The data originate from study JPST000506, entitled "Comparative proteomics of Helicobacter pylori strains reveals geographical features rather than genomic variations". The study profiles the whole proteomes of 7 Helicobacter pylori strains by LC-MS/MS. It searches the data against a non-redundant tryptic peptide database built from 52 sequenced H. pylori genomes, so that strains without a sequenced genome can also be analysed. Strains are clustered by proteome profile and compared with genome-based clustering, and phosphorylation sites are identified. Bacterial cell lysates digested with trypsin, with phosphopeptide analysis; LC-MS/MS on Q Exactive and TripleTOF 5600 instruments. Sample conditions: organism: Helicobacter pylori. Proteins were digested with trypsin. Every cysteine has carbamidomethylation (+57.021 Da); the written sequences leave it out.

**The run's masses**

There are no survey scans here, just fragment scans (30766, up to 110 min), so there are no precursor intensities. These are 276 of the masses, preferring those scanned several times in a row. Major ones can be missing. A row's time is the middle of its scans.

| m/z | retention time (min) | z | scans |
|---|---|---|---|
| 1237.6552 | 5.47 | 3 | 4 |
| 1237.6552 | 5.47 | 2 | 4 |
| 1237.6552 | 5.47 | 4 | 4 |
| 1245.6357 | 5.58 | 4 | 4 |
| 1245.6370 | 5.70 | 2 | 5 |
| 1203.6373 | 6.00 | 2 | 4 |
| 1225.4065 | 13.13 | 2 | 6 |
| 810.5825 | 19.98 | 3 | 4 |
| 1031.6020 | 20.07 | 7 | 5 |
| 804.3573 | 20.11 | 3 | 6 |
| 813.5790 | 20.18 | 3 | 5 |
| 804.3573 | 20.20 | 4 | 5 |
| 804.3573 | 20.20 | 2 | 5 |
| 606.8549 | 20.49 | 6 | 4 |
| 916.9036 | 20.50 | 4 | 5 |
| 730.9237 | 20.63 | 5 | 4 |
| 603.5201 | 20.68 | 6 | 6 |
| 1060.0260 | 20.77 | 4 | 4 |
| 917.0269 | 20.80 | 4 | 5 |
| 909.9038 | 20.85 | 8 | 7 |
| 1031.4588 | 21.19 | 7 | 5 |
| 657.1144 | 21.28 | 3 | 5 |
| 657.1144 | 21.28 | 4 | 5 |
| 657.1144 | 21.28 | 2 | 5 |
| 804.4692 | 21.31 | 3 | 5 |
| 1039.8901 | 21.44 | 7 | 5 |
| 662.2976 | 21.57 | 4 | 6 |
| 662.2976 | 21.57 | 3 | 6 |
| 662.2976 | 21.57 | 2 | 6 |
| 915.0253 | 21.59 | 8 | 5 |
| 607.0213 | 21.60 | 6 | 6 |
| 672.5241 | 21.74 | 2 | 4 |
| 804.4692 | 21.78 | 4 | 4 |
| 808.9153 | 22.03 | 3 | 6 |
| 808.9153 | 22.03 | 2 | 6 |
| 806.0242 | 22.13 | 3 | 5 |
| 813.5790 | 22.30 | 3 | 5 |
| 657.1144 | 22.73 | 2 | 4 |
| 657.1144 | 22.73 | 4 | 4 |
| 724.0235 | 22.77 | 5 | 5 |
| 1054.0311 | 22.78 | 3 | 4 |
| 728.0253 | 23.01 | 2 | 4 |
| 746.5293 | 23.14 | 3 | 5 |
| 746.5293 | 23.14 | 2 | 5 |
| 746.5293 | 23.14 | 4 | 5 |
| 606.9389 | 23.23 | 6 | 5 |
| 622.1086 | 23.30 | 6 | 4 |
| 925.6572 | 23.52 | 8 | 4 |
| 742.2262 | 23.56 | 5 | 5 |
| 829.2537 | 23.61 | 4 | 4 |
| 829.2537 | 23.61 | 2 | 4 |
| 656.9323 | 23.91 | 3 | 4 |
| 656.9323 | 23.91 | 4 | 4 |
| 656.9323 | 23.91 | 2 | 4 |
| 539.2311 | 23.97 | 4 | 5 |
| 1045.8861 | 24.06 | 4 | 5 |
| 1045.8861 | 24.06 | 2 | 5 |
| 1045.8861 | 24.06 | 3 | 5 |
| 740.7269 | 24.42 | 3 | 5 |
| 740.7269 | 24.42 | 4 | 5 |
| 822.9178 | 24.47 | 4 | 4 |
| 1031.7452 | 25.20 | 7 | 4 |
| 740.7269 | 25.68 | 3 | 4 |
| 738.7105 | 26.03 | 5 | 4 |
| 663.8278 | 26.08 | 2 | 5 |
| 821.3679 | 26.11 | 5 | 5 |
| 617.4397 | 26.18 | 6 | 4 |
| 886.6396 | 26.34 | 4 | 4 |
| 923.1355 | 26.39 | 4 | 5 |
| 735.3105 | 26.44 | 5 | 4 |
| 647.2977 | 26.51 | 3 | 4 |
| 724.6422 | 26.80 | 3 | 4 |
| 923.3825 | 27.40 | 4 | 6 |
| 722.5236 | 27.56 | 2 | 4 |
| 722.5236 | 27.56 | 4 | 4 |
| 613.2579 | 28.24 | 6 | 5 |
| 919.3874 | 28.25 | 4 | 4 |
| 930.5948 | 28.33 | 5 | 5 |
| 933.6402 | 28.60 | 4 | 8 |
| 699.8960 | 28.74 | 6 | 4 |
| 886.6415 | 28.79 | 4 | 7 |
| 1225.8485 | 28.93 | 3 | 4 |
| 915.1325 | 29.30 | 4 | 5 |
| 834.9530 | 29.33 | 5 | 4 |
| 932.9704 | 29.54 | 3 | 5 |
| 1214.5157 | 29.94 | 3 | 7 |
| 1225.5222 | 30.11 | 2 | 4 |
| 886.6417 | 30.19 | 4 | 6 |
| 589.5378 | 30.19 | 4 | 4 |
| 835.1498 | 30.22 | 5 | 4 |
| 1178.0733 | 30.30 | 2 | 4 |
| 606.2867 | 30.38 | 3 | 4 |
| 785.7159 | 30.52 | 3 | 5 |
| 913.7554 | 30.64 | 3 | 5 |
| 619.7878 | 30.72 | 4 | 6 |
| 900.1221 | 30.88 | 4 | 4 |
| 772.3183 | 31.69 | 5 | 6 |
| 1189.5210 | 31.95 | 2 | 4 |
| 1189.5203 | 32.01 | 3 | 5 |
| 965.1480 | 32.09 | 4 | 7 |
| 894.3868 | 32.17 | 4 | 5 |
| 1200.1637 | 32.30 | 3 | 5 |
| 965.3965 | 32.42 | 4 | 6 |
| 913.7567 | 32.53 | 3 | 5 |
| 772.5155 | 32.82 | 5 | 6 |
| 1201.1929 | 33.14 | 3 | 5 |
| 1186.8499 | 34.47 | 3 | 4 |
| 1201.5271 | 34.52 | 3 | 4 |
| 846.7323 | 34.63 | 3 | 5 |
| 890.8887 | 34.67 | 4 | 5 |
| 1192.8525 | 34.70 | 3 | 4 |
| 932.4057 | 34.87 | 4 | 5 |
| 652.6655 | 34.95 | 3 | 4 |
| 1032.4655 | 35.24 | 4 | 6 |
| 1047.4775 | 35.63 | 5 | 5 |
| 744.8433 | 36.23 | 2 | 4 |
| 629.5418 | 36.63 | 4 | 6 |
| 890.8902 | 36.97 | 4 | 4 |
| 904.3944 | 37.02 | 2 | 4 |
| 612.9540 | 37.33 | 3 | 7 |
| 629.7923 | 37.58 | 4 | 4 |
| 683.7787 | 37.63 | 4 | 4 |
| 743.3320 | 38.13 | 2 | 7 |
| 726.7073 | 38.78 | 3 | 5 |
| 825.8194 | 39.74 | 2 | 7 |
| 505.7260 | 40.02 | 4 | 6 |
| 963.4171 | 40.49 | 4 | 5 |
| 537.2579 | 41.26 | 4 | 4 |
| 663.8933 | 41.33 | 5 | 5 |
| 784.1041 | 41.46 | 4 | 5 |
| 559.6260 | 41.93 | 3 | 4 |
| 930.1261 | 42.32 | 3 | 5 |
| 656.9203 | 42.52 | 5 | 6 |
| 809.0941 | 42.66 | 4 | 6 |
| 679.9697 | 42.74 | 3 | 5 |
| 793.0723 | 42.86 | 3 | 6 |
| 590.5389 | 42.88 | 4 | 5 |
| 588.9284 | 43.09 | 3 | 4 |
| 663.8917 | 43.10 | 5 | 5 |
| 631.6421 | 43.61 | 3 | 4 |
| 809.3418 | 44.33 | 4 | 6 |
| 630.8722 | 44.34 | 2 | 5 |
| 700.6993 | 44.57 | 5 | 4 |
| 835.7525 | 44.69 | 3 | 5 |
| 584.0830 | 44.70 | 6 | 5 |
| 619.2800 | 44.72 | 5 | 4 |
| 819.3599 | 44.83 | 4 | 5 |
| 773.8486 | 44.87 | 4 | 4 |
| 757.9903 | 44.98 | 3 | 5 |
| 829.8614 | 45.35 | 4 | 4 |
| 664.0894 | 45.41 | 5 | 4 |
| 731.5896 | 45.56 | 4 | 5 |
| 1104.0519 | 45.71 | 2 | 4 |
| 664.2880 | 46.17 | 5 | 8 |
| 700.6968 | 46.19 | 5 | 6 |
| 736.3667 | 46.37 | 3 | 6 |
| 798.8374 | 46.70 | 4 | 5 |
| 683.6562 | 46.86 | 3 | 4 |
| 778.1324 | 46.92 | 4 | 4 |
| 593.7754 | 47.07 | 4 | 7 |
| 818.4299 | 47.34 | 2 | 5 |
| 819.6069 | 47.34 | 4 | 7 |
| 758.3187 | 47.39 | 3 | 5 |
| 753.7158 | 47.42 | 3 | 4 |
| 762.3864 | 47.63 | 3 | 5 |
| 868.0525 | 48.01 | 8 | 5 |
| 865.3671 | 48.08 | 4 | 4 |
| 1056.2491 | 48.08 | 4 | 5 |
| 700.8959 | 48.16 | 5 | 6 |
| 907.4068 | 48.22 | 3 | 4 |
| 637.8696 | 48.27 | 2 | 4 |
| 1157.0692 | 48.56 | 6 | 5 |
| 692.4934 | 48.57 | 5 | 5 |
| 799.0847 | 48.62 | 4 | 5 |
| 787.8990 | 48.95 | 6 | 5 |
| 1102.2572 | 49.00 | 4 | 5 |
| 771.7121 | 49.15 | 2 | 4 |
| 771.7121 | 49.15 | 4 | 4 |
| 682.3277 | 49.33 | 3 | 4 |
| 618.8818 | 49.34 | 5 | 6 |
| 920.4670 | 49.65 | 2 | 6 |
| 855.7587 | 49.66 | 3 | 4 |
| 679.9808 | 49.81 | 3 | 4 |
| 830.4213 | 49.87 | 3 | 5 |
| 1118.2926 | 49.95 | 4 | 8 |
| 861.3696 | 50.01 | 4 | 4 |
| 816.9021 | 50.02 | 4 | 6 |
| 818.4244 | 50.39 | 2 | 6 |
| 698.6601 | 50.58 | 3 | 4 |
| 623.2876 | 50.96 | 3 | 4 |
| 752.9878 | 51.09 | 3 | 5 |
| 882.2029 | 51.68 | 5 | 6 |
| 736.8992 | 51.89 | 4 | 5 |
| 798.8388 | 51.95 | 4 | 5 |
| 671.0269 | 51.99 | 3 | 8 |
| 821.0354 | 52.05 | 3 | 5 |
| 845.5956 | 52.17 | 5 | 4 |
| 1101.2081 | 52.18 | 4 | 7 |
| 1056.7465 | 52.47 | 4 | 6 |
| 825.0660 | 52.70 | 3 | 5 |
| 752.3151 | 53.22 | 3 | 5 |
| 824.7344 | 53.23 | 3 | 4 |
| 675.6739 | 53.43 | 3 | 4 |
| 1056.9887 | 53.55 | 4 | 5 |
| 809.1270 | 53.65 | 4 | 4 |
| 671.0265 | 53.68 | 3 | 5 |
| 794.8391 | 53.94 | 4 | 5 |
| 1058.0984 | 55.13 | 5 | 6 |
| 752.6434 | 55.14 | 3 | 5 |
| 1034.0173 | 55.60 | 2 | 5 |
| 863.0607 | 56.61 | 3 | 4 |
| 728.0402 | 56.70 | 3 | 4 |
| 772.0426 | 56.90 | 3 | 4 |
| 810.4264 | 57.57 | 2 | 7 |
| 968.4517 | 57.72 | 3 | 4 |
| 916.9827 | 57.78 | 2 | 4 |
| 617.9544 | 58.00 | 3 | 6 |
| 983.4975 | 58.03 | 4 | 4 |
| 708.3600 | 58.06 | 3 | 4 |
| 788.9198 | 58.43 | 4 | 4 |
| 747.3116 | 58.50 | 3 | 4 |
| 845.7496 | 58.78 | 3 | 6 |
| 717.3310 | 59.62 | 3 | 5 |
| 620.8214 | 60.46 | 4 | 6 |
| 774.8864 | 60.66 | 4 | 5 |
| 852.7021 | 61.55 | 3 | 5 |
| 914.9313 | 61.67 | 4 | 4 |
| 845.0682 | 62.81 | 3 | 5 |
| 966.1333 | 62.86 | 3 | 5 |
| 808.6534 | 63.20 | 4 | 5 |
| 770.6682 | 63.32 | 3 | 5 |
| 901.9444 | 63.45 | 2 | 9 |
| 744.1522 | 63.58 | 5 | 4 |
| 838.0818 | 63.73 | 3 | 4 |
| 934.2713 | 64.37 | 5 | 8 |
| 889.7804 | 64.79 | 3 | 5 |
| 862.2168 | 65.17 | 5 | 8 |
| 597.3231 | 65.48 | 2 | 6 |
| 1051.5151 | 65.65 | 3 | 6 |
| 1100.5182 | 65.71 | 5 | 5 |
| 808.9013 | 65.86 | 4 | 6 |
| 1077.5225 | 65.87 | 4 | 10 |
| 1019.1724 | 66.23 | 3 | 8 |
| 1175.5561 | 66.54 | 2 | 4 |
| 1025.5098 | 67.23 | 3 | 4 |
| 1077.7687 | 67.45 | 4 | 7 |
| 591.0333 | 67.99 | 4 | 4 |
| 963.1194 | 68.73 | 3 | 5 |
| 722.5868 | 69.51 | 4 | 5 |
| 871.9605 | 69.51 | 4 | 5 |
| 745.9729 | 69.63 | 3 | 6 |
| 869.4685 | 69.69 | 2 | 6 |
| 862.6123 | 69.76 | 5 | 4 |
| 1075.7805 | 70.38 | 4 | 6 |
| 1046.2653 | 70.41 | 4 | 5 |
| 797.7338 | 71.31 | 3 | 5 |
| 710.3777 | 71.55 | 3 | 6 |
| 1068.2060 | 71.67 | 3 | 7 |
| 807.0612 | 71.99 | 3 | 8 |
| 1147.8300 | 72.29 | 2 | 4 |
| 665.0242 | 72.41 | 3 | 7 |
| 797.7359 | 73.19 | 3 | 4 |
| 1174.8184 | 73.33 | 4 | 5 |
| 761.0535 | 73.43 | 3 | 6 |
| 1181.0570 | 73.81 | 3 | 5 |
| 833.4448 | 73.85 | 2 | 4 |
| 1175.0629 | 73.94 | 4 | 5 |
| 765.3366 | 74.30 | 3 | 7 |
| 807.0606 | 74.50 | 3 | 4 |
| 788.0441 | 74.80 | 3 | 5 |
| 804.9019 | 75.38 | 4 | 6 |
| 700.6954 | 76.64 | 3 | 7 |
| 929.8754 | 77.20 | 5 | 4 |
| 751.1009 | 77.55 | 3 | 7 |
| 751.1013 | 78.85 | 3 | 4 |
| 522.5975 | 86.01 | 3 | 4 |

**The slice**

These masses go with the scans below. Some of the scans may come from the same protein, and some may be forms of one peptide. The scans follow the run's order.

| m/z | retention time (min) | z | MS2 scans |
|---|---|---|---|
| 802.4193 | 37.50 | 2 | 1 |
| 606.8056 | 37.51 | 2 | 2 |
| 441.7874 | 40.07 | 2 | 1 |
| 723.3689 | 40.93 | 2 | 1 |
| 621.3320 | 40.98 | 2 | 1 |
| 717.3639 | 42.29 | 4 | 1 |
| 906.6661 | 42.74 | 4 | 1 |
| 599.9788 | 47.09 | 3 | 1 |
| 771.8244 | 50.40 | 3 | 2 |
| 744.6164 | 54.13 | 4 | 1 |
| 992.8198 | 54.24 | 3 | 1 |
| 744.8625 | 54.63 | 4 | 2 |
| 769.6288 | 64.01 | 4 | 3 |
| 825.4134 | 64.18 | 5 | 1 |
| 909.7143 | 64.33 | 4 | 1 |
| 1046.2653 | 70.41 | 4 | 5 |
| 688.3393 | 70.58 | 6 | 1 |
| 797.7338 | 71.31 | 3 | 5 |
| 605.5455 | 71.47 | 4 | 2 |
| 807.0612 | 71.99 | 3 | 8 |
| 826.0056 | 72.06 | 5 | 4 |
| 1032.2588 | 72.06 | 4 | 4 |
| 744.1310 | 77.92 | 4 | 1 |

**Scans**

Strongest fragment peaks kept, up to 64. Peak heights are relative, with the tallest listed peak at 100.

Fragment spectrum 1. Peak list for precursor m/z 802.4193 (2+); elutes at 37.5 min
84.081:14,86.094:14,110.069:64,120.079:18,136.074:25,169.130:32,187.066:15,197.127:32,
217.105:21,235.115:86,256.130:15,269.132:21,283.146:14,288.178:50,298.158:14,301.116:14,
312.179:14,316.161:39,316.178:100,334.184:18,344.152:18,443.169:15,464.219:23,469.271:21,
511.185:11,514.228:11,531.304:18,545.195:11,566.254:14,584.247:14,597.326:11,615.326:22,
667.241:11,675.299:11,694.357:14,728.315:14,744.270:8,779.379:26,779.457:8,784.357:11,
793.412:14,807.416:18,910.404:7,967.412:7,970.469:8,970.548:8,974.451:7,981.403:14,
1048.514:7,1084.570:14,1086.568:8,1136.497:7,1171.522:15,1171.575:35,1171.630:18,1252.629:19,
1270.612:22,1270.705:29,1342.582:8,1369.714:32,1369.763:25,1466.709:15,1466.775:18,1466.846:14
Fragment annotation: y_6 (694.357), y_10 (1171.575), y_12 (1369.714), y_13 (1466.775), b_2 (235.115), b_3 (334.184), y_3-NH3 (344.152), y_11-H2O (1252.629), b_2-H2O (217.105), b_3-H2O (316.178), b_7-H2O (779.379), precursor-H2O²⁺ (793.412), Imm-L/I (86.094), Imm-H (110.069), Imm-Y (136.074)
Top candidate: HPVVSNYIYGLGER (high, 90%)

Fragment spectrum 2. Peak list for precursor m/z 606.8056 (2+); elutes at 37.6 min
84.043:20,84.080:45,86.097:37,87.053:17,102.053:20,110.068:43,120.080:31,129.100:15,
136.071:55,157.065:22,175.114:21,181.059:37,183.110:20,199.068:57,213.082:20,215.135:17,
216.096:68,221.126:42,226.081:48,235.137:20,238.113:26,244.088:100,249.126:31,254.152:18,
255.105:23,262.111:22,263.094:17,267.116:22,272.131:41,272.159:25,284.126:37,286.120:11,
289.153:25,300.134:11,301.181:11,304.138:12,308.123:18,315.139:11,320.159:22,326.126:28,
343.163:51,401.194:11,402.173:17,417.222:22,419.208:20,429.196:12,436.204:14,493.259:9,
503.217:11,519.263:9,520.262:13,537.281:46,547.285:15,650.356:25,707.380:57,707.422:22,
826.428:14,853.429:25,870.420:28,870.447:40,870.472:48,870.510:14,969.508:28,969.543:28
Fragment annotation: y_4 (537.281), y_5 (650.356), y_6 (707.380), y_7 (870.447), y_8 (969.508), b_2 (244.088), b_3 (343.163), y_2-NH3 (272.131), y_3-NH3 (419.208), y_4-H2O (519.263), y_7-NH3 (853.429), b_2-H2O (226.081), a_1 (87.053), a_2 (216.096), internal-GIT (272.159), internal-VYG (320.159), Imm-E-H2O (84.043), Imm-L/I (86.097), Imm-F (120.080)
Top candidate: NEVYGITFNR (very high, 99%)

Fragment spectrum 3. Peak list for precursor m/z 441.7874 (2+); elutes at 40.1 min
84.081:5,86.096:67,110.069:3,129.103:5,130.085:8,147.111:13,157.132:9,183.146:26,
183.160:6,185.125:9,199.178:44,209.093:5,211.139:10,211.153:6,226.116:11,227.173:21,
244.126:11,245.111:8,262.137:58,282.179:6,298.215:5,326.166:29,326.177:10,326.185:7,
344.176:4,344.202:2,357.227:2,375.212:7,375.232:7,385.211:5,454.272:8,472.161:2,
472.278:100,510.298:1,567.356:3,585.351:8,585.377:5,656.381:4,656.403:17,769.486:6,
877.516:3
Fragment annotation: y_1 (147.111), y_2 (262.137), y_4 (472.278), y_5 (585.351), y_6 (656.403), y_7 (769.486), b_2 (227.173), b_3 (298.215), y_1-H2O (129.103), y_1-NH3 (130.085), y_2-H2O (244.126), y_2-NH3 (245.111), y_4-H2O (454.272), y_5-H2O (567.356), a_2 (199.178), internal-ALP (282.179), Imm-K-NH3 (84.081), Imm-L/I (86.096)
Top candidate: LLALPIDK (moderate, 65%); LIALPIDK (very low, 30%)

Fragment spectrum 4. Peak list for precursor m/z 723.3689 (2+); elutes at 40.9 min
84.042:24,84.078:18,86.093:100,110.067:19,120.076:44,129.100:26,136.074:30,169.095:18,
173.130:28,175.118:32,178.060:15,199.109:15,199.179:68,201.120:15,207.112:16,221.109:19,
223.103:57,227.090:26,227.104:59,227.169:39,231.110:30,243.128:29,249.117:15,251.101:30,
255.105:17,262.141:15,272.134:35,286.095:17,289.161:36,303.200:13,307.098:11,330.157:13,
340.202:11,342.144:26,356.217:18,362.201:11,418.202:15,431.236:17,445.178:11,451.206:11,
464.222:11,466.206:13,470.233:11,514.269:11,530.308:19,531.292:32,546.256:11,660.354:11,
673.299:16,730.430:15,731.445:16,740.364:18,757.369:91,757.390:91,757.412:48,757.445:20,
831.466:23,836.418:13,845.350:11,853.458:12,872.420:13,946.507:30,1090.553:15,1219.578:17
Fragment annotation: y_1 (175.118), y_2 (289.161), y_3 (418.202), y_4 (531.292), y_6 (757.390), y_7 (872.420), y_10 (1219.578), b_3 (356.217), y_2-NH3 (272.134), y_4-NH3 (514.269), y_6-NH3 (740.364), a_2 (199.179), Imm-L/I (86.093)
Top candidate: IIEFADPEIENR (very high, 99%)

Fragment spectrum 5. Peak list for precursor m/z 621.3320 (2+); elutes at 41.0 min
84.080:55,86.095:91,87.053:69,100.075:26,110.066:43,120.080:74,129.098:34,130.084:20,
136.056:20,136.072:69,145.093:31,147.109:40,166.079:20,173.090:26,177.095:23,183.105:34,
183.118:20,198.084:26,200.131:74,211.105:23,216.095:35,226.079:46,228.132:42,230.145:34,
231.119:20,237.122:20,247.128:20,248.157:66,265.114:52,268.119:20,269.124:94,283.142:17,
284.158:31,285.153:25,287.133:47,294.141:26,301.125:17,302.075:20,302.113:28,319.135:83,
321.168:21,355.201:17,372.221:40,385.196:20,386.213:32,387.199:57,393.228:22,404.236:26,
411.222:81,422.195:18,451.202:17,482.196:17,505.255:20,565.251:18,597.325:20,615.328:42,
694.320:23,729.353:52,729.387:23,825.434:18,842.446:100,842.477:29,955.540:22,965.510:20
Fragment annotation: y_2 (248.157), y_3 (411.222), y_6 (729.353), y_7 (842.446), y_8 (955.540), b_2 (173.090), b_3 (287.133), y_1-NH3 (130.084), y_2-H2O (230.145), b_3-H2O (269.124), internal-LNG (285.153), Imm-K-NH3 (84.080), Imm-L/I (86.095), Imm-F (120.080), Imm-Y (136.072)
Top candidate: ATNILNGFYTK (very high, 99%)

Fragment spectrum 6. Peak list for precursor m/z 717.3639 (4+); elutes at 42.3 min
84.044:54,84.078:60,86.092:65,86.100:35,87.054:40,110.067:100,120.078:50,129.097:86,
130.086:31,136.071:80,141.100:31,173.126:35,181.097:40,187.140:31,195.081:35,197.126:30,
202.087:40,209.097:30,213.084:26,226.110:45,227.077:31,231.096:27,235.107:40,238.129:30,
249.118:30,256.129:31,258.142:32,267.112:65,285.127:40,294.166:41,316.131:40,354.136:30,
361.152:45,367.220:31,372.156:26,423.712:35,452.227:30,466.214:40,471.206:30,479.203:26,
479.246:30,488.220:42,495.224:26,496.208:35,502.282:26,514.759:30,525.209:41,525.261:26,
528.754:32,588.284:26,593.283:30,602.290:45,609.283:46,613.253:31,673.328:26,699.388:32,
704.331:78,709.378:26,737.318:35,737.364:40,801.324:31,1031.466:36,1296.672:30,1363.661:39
Fragment annotation: b_5 (609.283), b_8²⁺ (488.220), b_10²⁺ (602.290), b_12²⁺ (704.331), y_1-NH3 (130.086), b_9-H2O²⁺ (528.754), b_10-H2O²⁺ (593.283), Imm-E-H2O (84.044), Imm-N (87.054)
Top candidate: SNRHNQHTVEFGVVVPTIYNTYYK (low, 60%); anything else (low, 40%)

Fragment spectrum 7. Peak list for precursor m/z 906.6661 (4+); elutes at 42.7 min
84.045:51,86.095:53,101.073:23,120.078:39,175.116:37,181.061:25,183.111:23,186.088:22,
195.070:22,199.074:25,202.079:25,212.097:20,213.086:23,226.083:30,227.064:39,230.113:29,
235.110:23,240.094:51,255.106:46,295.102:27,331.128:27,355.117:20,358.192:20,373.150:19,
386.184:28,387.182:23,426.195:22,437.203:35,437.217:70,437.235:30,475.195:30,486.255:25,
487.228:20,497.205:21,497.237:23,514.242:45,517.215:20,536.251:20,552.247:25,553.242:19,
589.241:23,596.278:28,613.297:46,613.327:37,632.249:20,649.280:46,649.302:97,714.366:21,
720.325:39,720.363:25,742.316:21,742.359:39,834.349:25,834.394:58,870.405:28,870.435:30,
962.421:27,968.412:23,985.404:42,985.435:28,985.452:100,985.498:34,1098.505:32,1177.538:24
Fragment annotation: y_1 (175.116), y_3 (437.217), y_4 (552.247), y_5 (649.302), y_6 (720.325), y_8 (962.421), y_10 (1177.538), b_3 (386.184), b_4 (514.242), b_5 (613.297), b_6 (742.359), b_7 (870.405), b_8 (985.435), b_9 (1098.505), b_2-NH3 (255.106), b_4-NH3 (497.205), b_5-NH3 (596.278), b_8-NH3 (968.412), internal-SQD (331.128), Imm-E-H2O (84.045), Imm-L/I (86.095), Imm-Q (101.073), Imm-F (120.078)
Top candidate: DRNQVEQDLQQSNIQDGFSQDNTQNAPDFDR selected as M+1 (high, 90%)

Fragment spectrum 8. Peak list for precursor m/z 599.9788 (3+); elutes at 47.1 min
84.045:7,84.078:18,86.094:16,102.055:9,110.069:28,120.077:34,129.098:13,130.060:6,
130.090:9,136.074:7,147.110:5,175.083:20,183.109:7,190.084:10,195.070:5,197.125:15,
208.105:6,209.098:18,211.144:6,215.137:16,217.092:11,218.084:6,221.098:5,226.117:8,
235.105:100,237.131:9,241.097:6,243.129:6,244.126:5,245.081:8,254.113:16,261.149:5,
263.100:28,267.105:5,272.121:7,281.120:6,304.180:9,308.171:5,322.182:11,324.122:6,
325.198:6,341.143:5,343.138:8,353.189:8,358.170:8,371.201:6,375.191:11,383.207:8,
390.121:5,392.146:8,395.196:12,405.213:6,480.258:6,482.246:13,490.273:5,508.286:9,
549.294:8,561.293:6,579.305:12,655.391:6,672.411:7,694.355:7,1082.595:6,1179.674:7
Fragment annotation: y_1 (147.110), y_3 (375.191), y_6 (672.411), y_10 (1082.595), b_2 (263.100), b_3 (392.146), y_2-NH3 (244.126), y_3-NH3 (358.170), a_2 (235.105), internal-PSS-H2O (254.113), internal-PSS (272.121), internal-VHA (308.171), Imm-E-H2O (84.045), Imm-L/I (86.094), Imm-E (102.055), Imm-H (110.069)
Top candidate: DFELNPSSVHALINNK (high, 90%)

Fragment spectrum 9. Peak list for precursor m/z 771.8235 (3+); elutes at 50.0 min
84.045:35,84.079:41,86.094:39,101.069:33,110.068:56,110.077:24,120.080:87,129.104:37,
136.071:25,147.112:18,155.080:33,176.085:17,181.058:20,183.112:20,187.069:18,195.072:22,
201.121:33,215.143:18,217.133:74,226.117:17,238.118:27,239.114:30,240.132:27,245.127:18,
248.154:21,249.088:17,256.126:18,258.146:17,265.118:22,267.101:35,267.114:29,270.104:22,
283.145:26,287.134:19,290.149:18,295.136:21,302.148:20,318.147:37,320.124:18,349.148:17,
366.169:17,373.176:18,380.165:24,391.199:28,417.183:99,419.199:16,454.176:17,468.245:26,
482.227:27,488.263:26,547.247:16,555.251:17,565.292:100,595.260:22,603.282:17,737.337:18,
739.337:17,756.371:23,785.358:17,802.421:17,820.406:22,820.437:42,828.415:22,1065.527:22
Fragment annotation: no ion series assigned
Top candidate: unknown

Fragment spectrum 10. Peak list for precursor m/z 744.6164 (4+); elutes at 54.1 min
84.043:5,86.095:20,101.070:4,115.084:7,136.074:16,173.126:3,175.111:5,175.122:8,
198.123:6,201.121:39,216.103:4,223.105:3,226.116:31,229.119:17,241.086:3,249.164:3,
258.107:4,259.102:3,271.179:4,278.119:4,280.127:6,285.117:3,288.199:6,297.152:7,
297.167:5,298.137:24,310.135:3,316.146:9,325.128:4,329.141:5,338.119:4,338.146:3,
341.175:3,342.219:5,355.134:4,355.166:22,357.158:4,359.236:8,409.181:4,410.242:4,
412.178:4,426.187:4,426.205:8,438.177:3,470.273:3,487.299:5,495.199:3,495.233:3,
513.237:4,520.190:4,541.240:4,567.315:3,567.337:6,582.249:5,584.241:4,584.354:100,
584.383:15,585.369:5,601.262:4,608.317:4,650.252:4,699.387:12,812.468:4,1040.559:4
Fragment annotation: y_1 (175.122), y_2 (288.199), y_3 (359.236), y_4 (487.299), y_5 (584.354), y_6 (699.387), y_7 (812.468), y_9 (1040.559), b_2 (229.119), b_3 (316.146), y_2-NH3 (271.179), y_3-NH3 (342.219), y_4-NH3 (470.273), y_5-NH3 (567.315), b_3-H2O (298.137), a_2 (201.121), internal-QE (258.107), internal-GSN (259.102), internal-PQAL (410.242), Imm-L/I (86.095), Imm-Q (101.070), Imm-Y (136.074)
Top candidate: DLSLPQEASNYLASSQSGSNNIDPQALR (high, 90%)

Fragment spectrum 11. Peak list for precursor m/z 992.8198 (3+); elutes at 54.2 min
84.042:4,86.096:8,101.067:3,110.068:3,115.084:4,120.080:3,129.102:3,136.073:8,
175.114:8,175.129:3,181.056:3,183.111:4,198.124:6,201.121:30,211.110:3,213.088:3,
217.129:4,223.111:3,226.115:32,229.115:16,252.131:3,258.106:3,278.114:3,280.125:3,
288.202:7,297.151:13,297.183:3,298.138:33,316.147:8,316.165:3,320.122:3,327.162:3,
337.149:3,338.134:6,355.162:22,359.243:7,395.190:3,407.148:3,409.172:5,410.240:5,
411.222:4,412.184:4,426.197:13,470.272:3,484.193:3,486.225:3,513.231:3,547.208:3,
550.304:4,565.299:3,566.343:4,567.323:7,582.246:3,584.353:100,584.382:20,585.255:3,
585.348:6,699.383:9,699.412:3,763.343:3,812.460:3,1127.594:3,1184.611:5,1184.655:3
Fragment annotation: y_2 (288.202), y_3 (359.243), y_5 (584.353), y_6 (699.383), y_7 (812.460), y_10 (1127.594), y_11 (1184.611), b_2 (229.115), b_3 (316.147), y_4-NH3 (470.272), y_5-NH3 (567.323), b_2-H2O (211.110), b_3-H2O (298.138), b_4-H2O (411.222), a_2 (201.121), internal-DP (213.088), internal-NY (278.114), internal-PQE-H2O (337.149), internal-PQE (355.162), internal-PQAL (410.240), internal-DPQA (412.184), internal-PQEA (426.197), internal-PQEAS (513.231), Imm-L/I (86.096)
Top candidate: DLSLPQEASNYLASSQSGSNNIDPQALR selected as M+1 (moderate, 65%); DLSLPQEASN(+0.98)YLASSQSGSNNIDPQALR (very low, 15%); anything else (very low, 20%)

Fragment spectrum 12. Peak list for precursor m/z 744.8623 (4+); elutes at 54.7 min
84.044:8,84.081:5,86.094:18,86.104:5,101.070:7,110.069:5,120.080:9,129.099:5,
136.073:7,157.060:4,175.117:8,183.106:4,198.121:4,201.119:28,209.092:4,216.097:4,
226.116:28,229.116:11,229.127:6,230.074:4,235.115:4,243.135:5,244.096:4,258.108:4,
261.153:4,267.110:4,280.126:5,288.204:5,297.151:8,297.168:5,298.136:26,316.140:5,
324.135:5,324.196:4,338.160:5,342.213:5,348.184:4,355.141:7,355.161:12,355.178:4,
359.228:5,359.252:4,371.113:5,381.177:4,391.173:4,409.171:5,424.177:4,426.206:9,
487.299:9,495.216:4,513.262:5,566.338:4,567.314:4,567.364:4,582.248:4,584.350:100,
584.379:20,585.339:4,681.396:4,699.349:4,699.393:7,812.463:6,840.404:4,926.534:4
Fragment annotation: y_1 (175.117), y_2 (288.204), y_4 (487.299), y_5 (584.350), y_7 (812.463), b_2 (229.116), y_3-NH3 (342.213), y_5-NH3 (567.314), b_3-H2O (298.136), internal-PQE (355.161), Imm-E-H2O (84.044), Imm-L/I (86.094), Imm-Q (101.070), Imm-Y (136.073)
Top candidate: DLSLPQEASN(+0.98)YLASSQSGSNNIDPQALR (very low, 15%); DLSLPQEASNYLASSQSGSNN(+0.98)IDPQALR (very low, 15%); DLSLPQEASNYLASSQSGSN(+0.98)NIDPQALR (very low, 10%); DLSLPQEASNYLASSQSGSNNIDPQALR selected as M+1 (very low, 5%); anything else (low, 55%)

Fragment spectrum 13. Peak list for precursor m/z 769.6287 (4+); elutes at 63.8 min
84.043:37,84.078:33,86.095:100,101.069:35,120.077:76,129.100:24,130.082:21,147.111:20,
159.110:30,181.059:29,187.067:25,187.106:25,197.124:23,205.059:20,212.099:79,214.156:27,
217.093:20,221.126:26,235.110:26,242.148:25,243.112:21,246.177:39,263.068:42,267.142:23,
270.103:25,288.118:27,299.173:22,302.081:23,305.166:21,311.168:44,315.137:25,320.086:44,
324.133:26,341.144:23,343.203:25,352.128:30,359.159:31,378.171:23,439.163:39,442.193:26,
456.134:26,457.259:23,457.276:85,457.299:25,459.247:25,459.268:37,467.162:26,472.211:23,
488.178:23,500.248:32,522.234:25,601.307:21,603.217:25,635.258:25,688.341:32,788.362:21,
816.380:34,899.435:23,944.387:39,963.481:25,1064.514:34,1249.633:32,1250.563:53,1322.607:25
Fragment annotation: y_1 (147.111), y_2 (246.177), y_4 (457.276), b_2 (187.106), b_9 (944.387), y_1-H2O (129.100), y_1-NH3 (130.082), y_3-NH3 (343.203), y_14-H2O²⁺ (816.380), b_5-H2O (488.178), b_6-H2O (635.258), a_2 (159.110), internal-LAG (242.148), internal-GET (288.118), internal-PNV (311.168), internal-DM(+15.99)G (320.086), internal-M(+15.99)GF (352.128), Imm-E-H2O (84.043), Imm-K-NH3 (84.078), Imm-L/I (86.095), Imm-Q (101.069), Imm-F (120.077)
Top candidate: SVDM(+15.99)GFFSGIQLAGETFQSTLRDDPNVK (low, 60%); anything else (low, 40%)

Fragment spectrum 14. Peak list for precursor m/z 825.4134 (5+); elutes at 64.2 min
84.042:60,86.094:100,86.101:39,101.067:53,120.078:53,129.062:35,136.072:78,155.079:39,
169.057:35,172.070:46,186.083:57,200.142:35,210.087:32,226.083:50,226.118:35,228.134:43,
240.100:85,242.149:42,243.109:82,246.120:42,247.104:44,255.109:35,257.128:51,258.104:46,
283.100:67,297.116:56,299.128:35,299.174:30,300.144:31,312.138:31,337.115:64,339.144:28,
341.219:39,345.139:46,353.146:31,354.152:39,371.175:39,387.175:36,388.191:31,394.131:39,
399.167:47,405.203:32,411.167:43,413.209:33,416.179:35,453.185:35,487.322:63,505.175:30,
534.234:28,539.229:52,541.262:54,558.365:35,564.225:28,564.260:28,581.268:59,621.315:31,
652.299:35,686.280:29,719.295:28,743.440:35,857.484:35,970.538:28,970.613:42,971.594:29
Fragment annotation: y_4 (487.322), y_5 (558.365), y_7 (743.440), y_8 (857.484), b_2 (172.070), b_3-H2O (255.109), b_5-H2O (399.167), b_9-NH3 (686.280), Imm-L/I (86.094)
Top candidate: NGTSGASGATGQNGQTYSEQAIQYLQGQQNILNNAANLLK (low, 50%); NGASGTSGATGQNGQTYSQQAIQYLQGQQNILNNAANLLK selected as M+1 (very low, 5%); anything else (low, 45%)

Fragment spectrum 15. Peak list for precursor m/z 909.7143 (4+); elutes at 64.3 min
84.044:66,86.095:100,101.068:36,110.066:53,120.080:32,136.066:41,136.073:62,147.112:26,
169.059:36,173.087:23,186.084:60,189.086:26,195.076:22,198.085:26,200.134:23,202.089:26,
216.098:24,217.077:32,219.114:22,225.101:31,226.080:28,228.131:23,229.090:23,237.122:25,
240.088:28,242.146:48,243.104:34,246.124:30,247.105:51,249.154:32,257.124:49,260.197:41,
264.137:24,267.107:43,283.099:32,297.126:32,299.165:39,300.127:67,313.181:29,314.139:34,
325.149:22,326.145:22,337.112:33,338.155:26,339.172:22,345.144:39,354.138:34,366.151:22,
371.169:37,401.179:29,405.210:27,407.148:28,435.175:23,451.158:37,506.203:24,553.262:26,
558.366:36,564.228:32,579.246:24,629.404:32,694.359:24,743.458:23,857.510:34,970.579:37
Fragment annotation: y_1 (147.112), y_2 (260.197), y_5 (558.366), y_6 (629.404), y_7 (743.458), y_9 (970.579), b_3 (216.098), b_3-H2O (198.085), Imm-E-H2O (84.044), Imm-L/I (86.095), Imm-Y (136.073)
Top candidate: SGATGQNGQTYSEQAIQYLQGQQNILNNAANLLK (low, 60%); anything else (low, 40%)

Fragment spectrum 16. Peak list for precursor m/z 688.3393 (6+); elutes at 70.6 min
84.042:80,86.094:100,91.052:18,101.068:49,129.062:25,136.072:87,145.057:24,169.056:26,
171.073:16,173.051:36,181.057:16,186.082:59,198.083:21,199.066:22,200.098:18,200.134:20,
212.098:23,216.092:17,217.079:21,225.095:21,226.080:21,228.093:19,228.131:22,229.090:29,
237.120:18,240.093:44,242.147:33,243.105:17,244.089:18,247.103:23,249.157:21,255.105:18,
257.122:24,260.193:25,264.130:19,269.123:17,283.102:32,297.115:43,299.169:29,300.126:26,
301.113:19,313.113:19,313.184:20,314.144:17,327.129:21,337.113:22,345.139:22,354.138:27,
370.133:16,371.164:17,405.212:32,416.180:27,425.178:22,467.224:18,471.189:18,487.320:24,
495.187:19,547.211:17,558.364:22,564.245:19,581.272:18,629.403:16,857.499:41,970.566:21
Fragment annotation: y_2 (260.193), y_4 (487.320), y_5 (558.364), y_6 (629.403), y_8 (857.499), y_9 (970.566), b_3-H2O (255.105), b_6-NH3 (471.189), Imm-L/I (86.094)
Top candidate: NGTSGASGATGQN(+0.98)GQTYSEQAIQYLQGQQNILNNAANLLK selected as M+1 (very low, 25%); N(+0.98)GTSGASGATGQNGQTYSEQAIQYLQGQQNILNNAANLLK selected as M+1 (very low, 15%); NGTSGASGATGQNGQTYSEQAIQYLQGQQN(+0.98)ILNNAANLLK selected as M+1 (very low, 5%); anything else (low, 55%)

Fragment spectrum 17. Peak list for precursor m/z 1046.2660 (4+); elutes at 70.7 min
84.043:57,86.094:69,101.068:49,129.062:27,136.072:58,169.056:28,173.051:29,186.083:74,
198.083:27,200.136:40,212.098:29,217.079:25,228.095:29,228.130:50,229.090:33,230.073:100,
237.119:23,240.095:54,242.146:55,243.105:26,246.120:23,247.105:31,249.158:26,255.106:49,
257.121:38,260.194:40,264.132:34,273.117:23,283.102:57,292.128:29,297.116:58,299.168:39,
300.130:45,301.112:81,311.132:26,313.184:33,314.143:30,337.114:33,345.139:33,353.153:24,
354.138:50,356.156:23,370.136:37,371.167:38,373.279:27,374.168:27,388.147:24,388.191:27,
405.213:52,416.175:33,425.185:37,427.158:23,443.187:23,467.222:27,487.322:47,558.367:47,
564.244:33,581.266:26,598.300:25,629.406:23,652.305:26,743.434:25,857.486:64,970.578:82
Fragment annotation: y_2 (260.194), y_3 (373.279), y_4 (487.322), y_5 (558.367), y_6 (629.406), y_7 (743.434), y_8 (857.486), y_9 (970.578), b_3 (273.117), b_4 (374.168), b_3-H2O (255.106), b_4-H2O (356.156), internal-NNA (300.130), internal-DGQ (301.112), internal-QNQ (371.167), internal-SDGQ (388.147), internal-IQY (405.213), Imm-L/I (86.094)
Top candidate: NGTTIASGATGSDGQTYSTQAIQYLQNQQNILNNAANLLK (high, 90%)

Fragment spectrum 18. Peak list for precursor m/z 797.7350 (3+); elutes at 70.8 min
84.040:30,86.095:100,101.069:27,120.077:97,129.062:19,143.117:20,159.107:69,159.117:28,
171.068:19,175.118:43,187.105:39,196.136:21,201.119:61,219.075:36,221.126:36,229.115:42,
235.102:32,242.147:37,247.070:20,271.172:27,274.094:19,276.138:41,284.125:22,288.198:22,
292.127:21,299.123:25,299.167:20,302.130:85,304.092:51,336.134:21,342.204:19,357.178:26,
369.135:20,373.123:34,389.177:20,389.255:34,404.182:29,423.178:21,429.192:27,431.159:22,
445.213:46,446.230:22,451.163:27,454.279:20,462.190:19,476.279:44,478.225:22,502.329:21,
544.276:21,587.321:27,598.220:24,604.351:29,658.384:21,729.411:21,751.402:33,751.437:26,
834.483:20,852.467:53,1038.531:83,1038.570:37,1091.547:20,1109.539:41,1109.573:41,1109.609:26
Fragment annotation: y_1 (175.118), y_2 (288.198), y_3 (389.255), y_4 (476.279), y_5 (604.351), y_6 (751.402), y_7 (852.467), y_9 (1038.531), y_10 (1109.573), b_2 (187.105), b_3 (302.130), y_2-NH3 (271.172), y_5-NH3 (587.321), y_10-H2O (1091.547), b_3-H2O (284.125), internal-LAG (242.147), internal-FSG (292.127), internal-GIQ (299.167), internal-DMG (304.092), internal-MGF (336.134), internal-DMGF (451.163), Imm-L/I (86.095), Imm-Q (101.069)
Top candidate: SVDMGFFSGIQLAGETFQSTLR (very high, 99%)

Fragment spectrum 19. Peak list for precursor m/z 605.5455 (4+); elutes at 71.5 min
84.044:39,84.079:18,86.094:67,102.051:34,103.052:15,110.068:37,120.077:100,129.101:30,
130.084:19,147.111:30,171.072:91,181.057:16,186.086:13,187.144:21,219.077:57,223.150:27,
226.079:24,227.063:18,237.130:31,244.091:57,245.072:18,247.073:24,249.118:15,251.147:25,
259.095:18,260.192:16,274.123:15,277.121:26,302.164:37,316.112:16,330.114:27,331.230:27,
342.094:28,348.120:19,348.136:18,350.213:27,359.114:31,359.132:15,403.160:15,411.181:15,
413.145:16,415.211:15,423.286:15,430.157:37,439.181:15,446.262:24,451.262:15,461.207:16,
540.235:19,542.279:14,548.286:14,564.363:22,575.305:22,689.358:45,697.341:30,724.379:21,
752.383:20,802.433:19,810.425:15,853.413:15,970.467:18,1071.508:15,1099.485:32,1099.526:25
Fragment annotation: y_1 (147.111), y_2 (260.192), y_3 (331.230), y_4 (446.262), y_5 (575.305), y_6 (689.358), y_7 (802.433), b_2 (247.073), b_3 (348.120), b_4 (461.207), b_6 (697.341), b_7 (810.425), b_8 (970.467), b_9 (1099.485), y_1-H2O (129.101), y_14-NH3²⁺ (853.413), b_3-H2O (330.114), a_2 (219.077), internal-EDA (316.112), internal-HLC (411.181), internal-NEDA (430.157), Imm-E-H2O (84.044), Imm-L/I (86.094), Imm-H (110.068)
Top candidate: DMTIVHLCEIFEEINEDALK (very high, 99%)

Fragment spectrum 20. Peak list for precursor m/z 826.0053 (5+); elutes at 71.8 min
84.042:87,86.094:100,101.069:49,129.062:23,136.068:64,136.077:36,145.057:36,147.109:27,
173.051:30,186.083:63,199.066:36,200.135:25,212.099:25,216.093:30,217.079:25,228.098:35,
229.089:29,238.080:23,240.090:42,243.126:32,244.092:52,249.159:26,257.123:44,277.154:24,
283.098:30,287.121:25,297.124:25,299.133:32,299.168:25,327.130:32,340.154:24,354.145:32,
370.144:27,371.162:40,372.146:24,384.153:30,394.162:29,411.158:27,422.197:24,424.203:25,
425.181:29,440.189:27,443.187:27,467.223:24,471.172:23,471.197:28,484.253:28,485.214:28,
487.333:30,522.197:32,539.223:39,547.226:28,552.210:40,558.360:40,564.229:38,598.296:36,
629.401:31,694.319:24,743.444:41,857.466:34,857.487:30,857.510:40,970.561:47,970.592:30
Fragment annotation: y_4 (487.333), y_5 (558.360), y_6 (629.401), y_7 (743.444), y_8 (857.487), y_9 (970.561), Imm-L/I (86.094), Imm-Y (136.077)
Top candidate: DGTSGASGATGSNGQTYSQNAIQYLQDQQNILNNAANLLK (low, 60%); anything else (low, 40%)

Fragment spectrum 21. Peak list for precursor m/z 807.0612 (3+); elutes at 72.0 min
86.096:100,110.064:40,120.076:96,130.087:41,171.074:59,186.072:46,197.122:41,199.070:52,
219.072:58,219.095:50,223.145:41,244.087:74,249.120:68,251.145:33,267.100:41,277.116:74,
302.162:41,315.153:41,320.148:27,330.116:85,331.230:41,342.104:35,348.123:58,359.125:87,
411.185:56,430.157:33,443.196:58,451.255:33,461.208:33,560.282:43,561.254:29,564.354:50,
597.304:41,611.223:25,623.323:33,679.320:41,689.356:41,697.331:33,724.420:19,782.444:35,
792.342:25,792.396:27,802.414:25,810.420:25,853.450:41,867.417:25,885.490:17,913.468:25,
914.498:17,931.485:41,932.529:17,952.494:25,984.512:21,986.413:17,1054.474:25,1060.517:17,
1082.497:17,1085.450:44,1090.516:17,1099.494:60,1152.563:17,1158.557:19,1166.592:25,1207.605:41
Same neutral mass as scan 19, at another charge. Shared peaks include that scan's b_3, b_4, b_6, b_7, b_9, y_3 and y_6.
Fragment annotation: y_3 (331.230), y_6 (689.356), y_8 (931.485), y_9 (1060.517), y_10 (1207.605), y_19²⁺ (1152.563), b_3 (348.123), b_4 (461.208), b_5 (560.282), b_6 (697.331), b_7 (810.420), b_9 (1099.494), y_1-NH3 (130.087), y_8-H2O (913.468), b_3-H2O (330.116), b_4-H2O (443.196), b_6-H2O (679.320), b_7-H2O (792.396), internal-HLC (411.185), internal-NEDA (430.157), Imm-L/I (86.096)
Top candidate: DMTIVHLCEIFEEINEDALK (very high, 99%)

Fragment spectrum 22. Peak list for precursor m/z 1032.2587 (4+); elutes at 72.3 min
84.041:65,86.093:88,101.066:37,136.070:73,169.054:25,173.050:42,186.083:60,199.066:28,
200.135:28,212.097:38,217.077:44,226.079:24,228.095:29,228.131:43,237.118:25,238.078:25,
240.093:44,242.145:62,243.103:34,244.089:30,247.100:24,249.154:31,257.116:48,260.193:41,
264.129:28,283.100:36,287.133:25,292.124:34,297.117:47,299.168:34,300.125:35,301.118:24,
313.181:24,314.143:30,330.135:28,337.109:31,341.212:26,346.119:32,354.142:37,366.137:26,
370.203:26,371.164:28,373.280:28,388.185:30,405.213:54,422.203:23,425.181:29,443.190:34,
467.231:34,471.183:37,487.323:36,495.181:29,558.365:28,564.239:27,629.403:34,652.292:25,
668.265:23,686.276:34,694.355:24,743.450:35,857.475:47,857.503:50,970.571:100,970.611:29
Fragment annotation: y_2 (260.193), y_3 (373.280), y_4 (487.323), y_5 (558.365), y_6 (629.403), y_7 (743.450), y_8 (857.475), y_9 (970.571), b_6-H2O (471.183), b_9-H2O (686.276)
Top candidate: DGTSGASGATGSNGQTYSQNAIQYLQDQQNILNNAANLLK (low, 60%); anything else (low, 40%)

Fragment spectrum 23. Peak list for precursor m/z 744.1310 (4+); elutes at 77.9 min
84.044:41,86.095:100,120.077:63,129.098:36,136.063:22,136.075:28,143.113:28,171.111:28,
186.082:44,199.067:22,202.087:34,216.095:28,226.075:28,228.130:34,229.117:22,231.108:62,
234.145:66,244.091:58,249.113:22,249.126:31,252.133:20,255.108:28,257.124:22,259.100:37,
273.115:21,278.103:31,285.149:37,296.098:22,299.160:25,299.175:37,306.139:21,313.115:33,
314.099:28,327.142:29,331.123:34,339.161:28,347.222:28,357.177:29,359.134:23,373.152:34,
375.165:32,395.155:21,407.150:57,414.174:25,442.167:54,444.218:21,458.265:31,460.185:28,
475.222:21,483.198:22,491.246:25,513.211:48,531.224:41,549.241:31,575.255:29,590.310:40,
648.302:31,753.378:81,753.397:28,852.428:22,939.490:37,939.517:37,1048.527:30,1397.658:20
Fragment annotation: y_2 (234.145), y_3 (347.222), y_5 (590.310), y_6 (753.378), y_8 (939.490), y_12 (1397.658), b_5 (549.241), b_6 (648.302), y_4-H2O (458.265), b_3-H2O (373.152), b_4-H2O (460.185), b_5-H2O (531.224), b_10-H2O (1048.527), a_2 (249.126), internal-DQS-H2O (313.115), internal-DQS (331.123), internal-IDQ (357.177), Imm-E-H2O (84.044), Imm-L/I (86.095), Imm-Y (136.075)
Top candidate: EFNSAVFTGLVQGIIDQSQSVYNELSK (high, 90%)

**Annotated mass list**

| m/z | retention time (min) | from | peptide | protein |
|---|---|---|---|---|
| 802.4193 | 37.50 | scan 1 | HPVVSNYIYGLGER | 2-oxoacid:ferredoxin oxidoreductase subunit alpha (A0A293SDE7) |
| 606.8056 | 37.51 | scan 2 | NEVYGITFNR | Catalase-related peroxidase (A0ABD7CBL8) |
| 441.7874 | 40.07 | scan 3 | LLALPIDK (I or L uncertain) | ppa |
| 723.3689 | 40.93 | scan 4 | IIEFADPEIENR | fur |
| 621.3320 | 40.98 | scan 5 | ATNILNGFYTK | a variant or close relative of alpA |
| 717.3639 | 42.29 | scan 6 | SNRHNQHTVEFGVVVPTIYNTYYK (uncertain) | alpA, if the peptide is right |
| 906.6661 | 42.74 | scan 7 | DRNQVEQDLQQSNIQDGFSQDNTQNAPDFDR selected as M+1 | - |
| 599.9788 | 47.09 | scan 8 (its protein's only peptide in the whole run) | DFELNPSSVHALINNK | Purine-nucleoside phosphorylase (A0A7K1NYV4) (rests on one peptide) |
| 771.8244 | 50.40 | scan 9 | unlabelled | - |
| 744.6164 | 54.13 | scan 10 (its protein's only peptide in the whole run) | DLSLPQEASNYLASSQSGSNNIDPQALR | a variant or close relative of SH3 domain-containing protein (A0AAE7TRY4) (rests on one peptide) |
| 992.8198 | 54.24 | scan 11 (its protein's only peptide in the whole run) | DLSLPQEASNYLASSQSGSNNIDPQALR selected as M+1 (uncertain) | a variant or close relative of SH3 domain-containing protein (A0AAE7TRY4) (rests on one peptide) |
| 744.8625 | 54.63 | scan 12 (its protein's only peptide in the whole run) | DLSLPQEASN(+0.98)YLASSQSGSNNIDPQALR (only a guess) | a variant or close relative of SH3 domain-containing protein (A0AAE7TRY4), if the peptide is right (rests on one peptide) |
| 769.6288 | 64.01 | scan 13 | SVDM(+15.99)GFFSGIQLAGETFQSTLRDDPNVK (uncertain) | alpA, if the peptide is right |
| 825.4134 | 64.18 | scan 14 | NGTSGASGATGQNGQTYSEQAIQYLQGQQNILNNAANLLK (uncertain) | a variant or close relative of alpA, if the peptide is right |
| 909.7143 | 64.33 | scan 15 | SGATGQNGQTYSEQAIQYLQGQQNILNNAANLLK (uncertain) | a variant or close relative of alpA, if the peptide is right |
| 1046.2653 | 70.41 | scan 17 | NGTTIASGATGSDGQTYSTQAIQYLQNQQNILNNAANLLK | a variant or close relative of alpA |
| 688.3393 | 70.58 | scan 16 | NGTSGASGATGQN(+0.98)GQTYSEQAIQYLQGQQNILNNAANLLK selected as M+1 (only a guess) | a variant or close relative of alpA, if the peptide is right |
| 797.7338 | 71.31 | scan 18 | SVDMGFFSGIQLAGETFQSTLR | alpA |
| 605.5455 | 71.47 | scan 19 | DMTIVHLCEIFEEINEDALK | a variant or close relative of 2-oxoacid:ferredoxin oxidoreductase subunit alpha (A0A293SDE7) |
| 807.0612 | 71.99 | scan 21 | DMTIVHLCEIFEEINEDALK | a variant or close relative of 2-oxoacid:ferredoxin oxidoreductase subunit alpha (A0A293SDE7) |
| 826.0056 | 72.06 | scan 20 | DGTSGASGATGSNGQTYSQNAIQYLQDQQNILNNAANLLK (uncertain) | a variant or close relative of alpA, if the peptide is right |
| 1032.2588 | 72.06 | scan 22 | DGTSGASGATGSNGQTYSQNAIQYLQDQQNILNNAANLLK (uncertain) | a variant or close relative of alpA, if the peptide is right |
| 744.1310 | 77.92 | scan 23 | EFNSAVFTGLVQGIIDQSQSVYNELSK | a variant or close relative of alpA |

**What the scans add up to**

- Scans 1, 19 and 21: 2 peptides of 2-oxoacid:ferredoxin oxidoreductase subunit alpha (RGC53_05220, A0A293SDE7) or of its close relatives.
- Scans 5, 17, 18 and 23: 4 peptides of Adhesin (alpA, A0PAQ8) or of its close relatives. Scans 6, 13, 14, 15, 16, 20 and 22 may belong here too.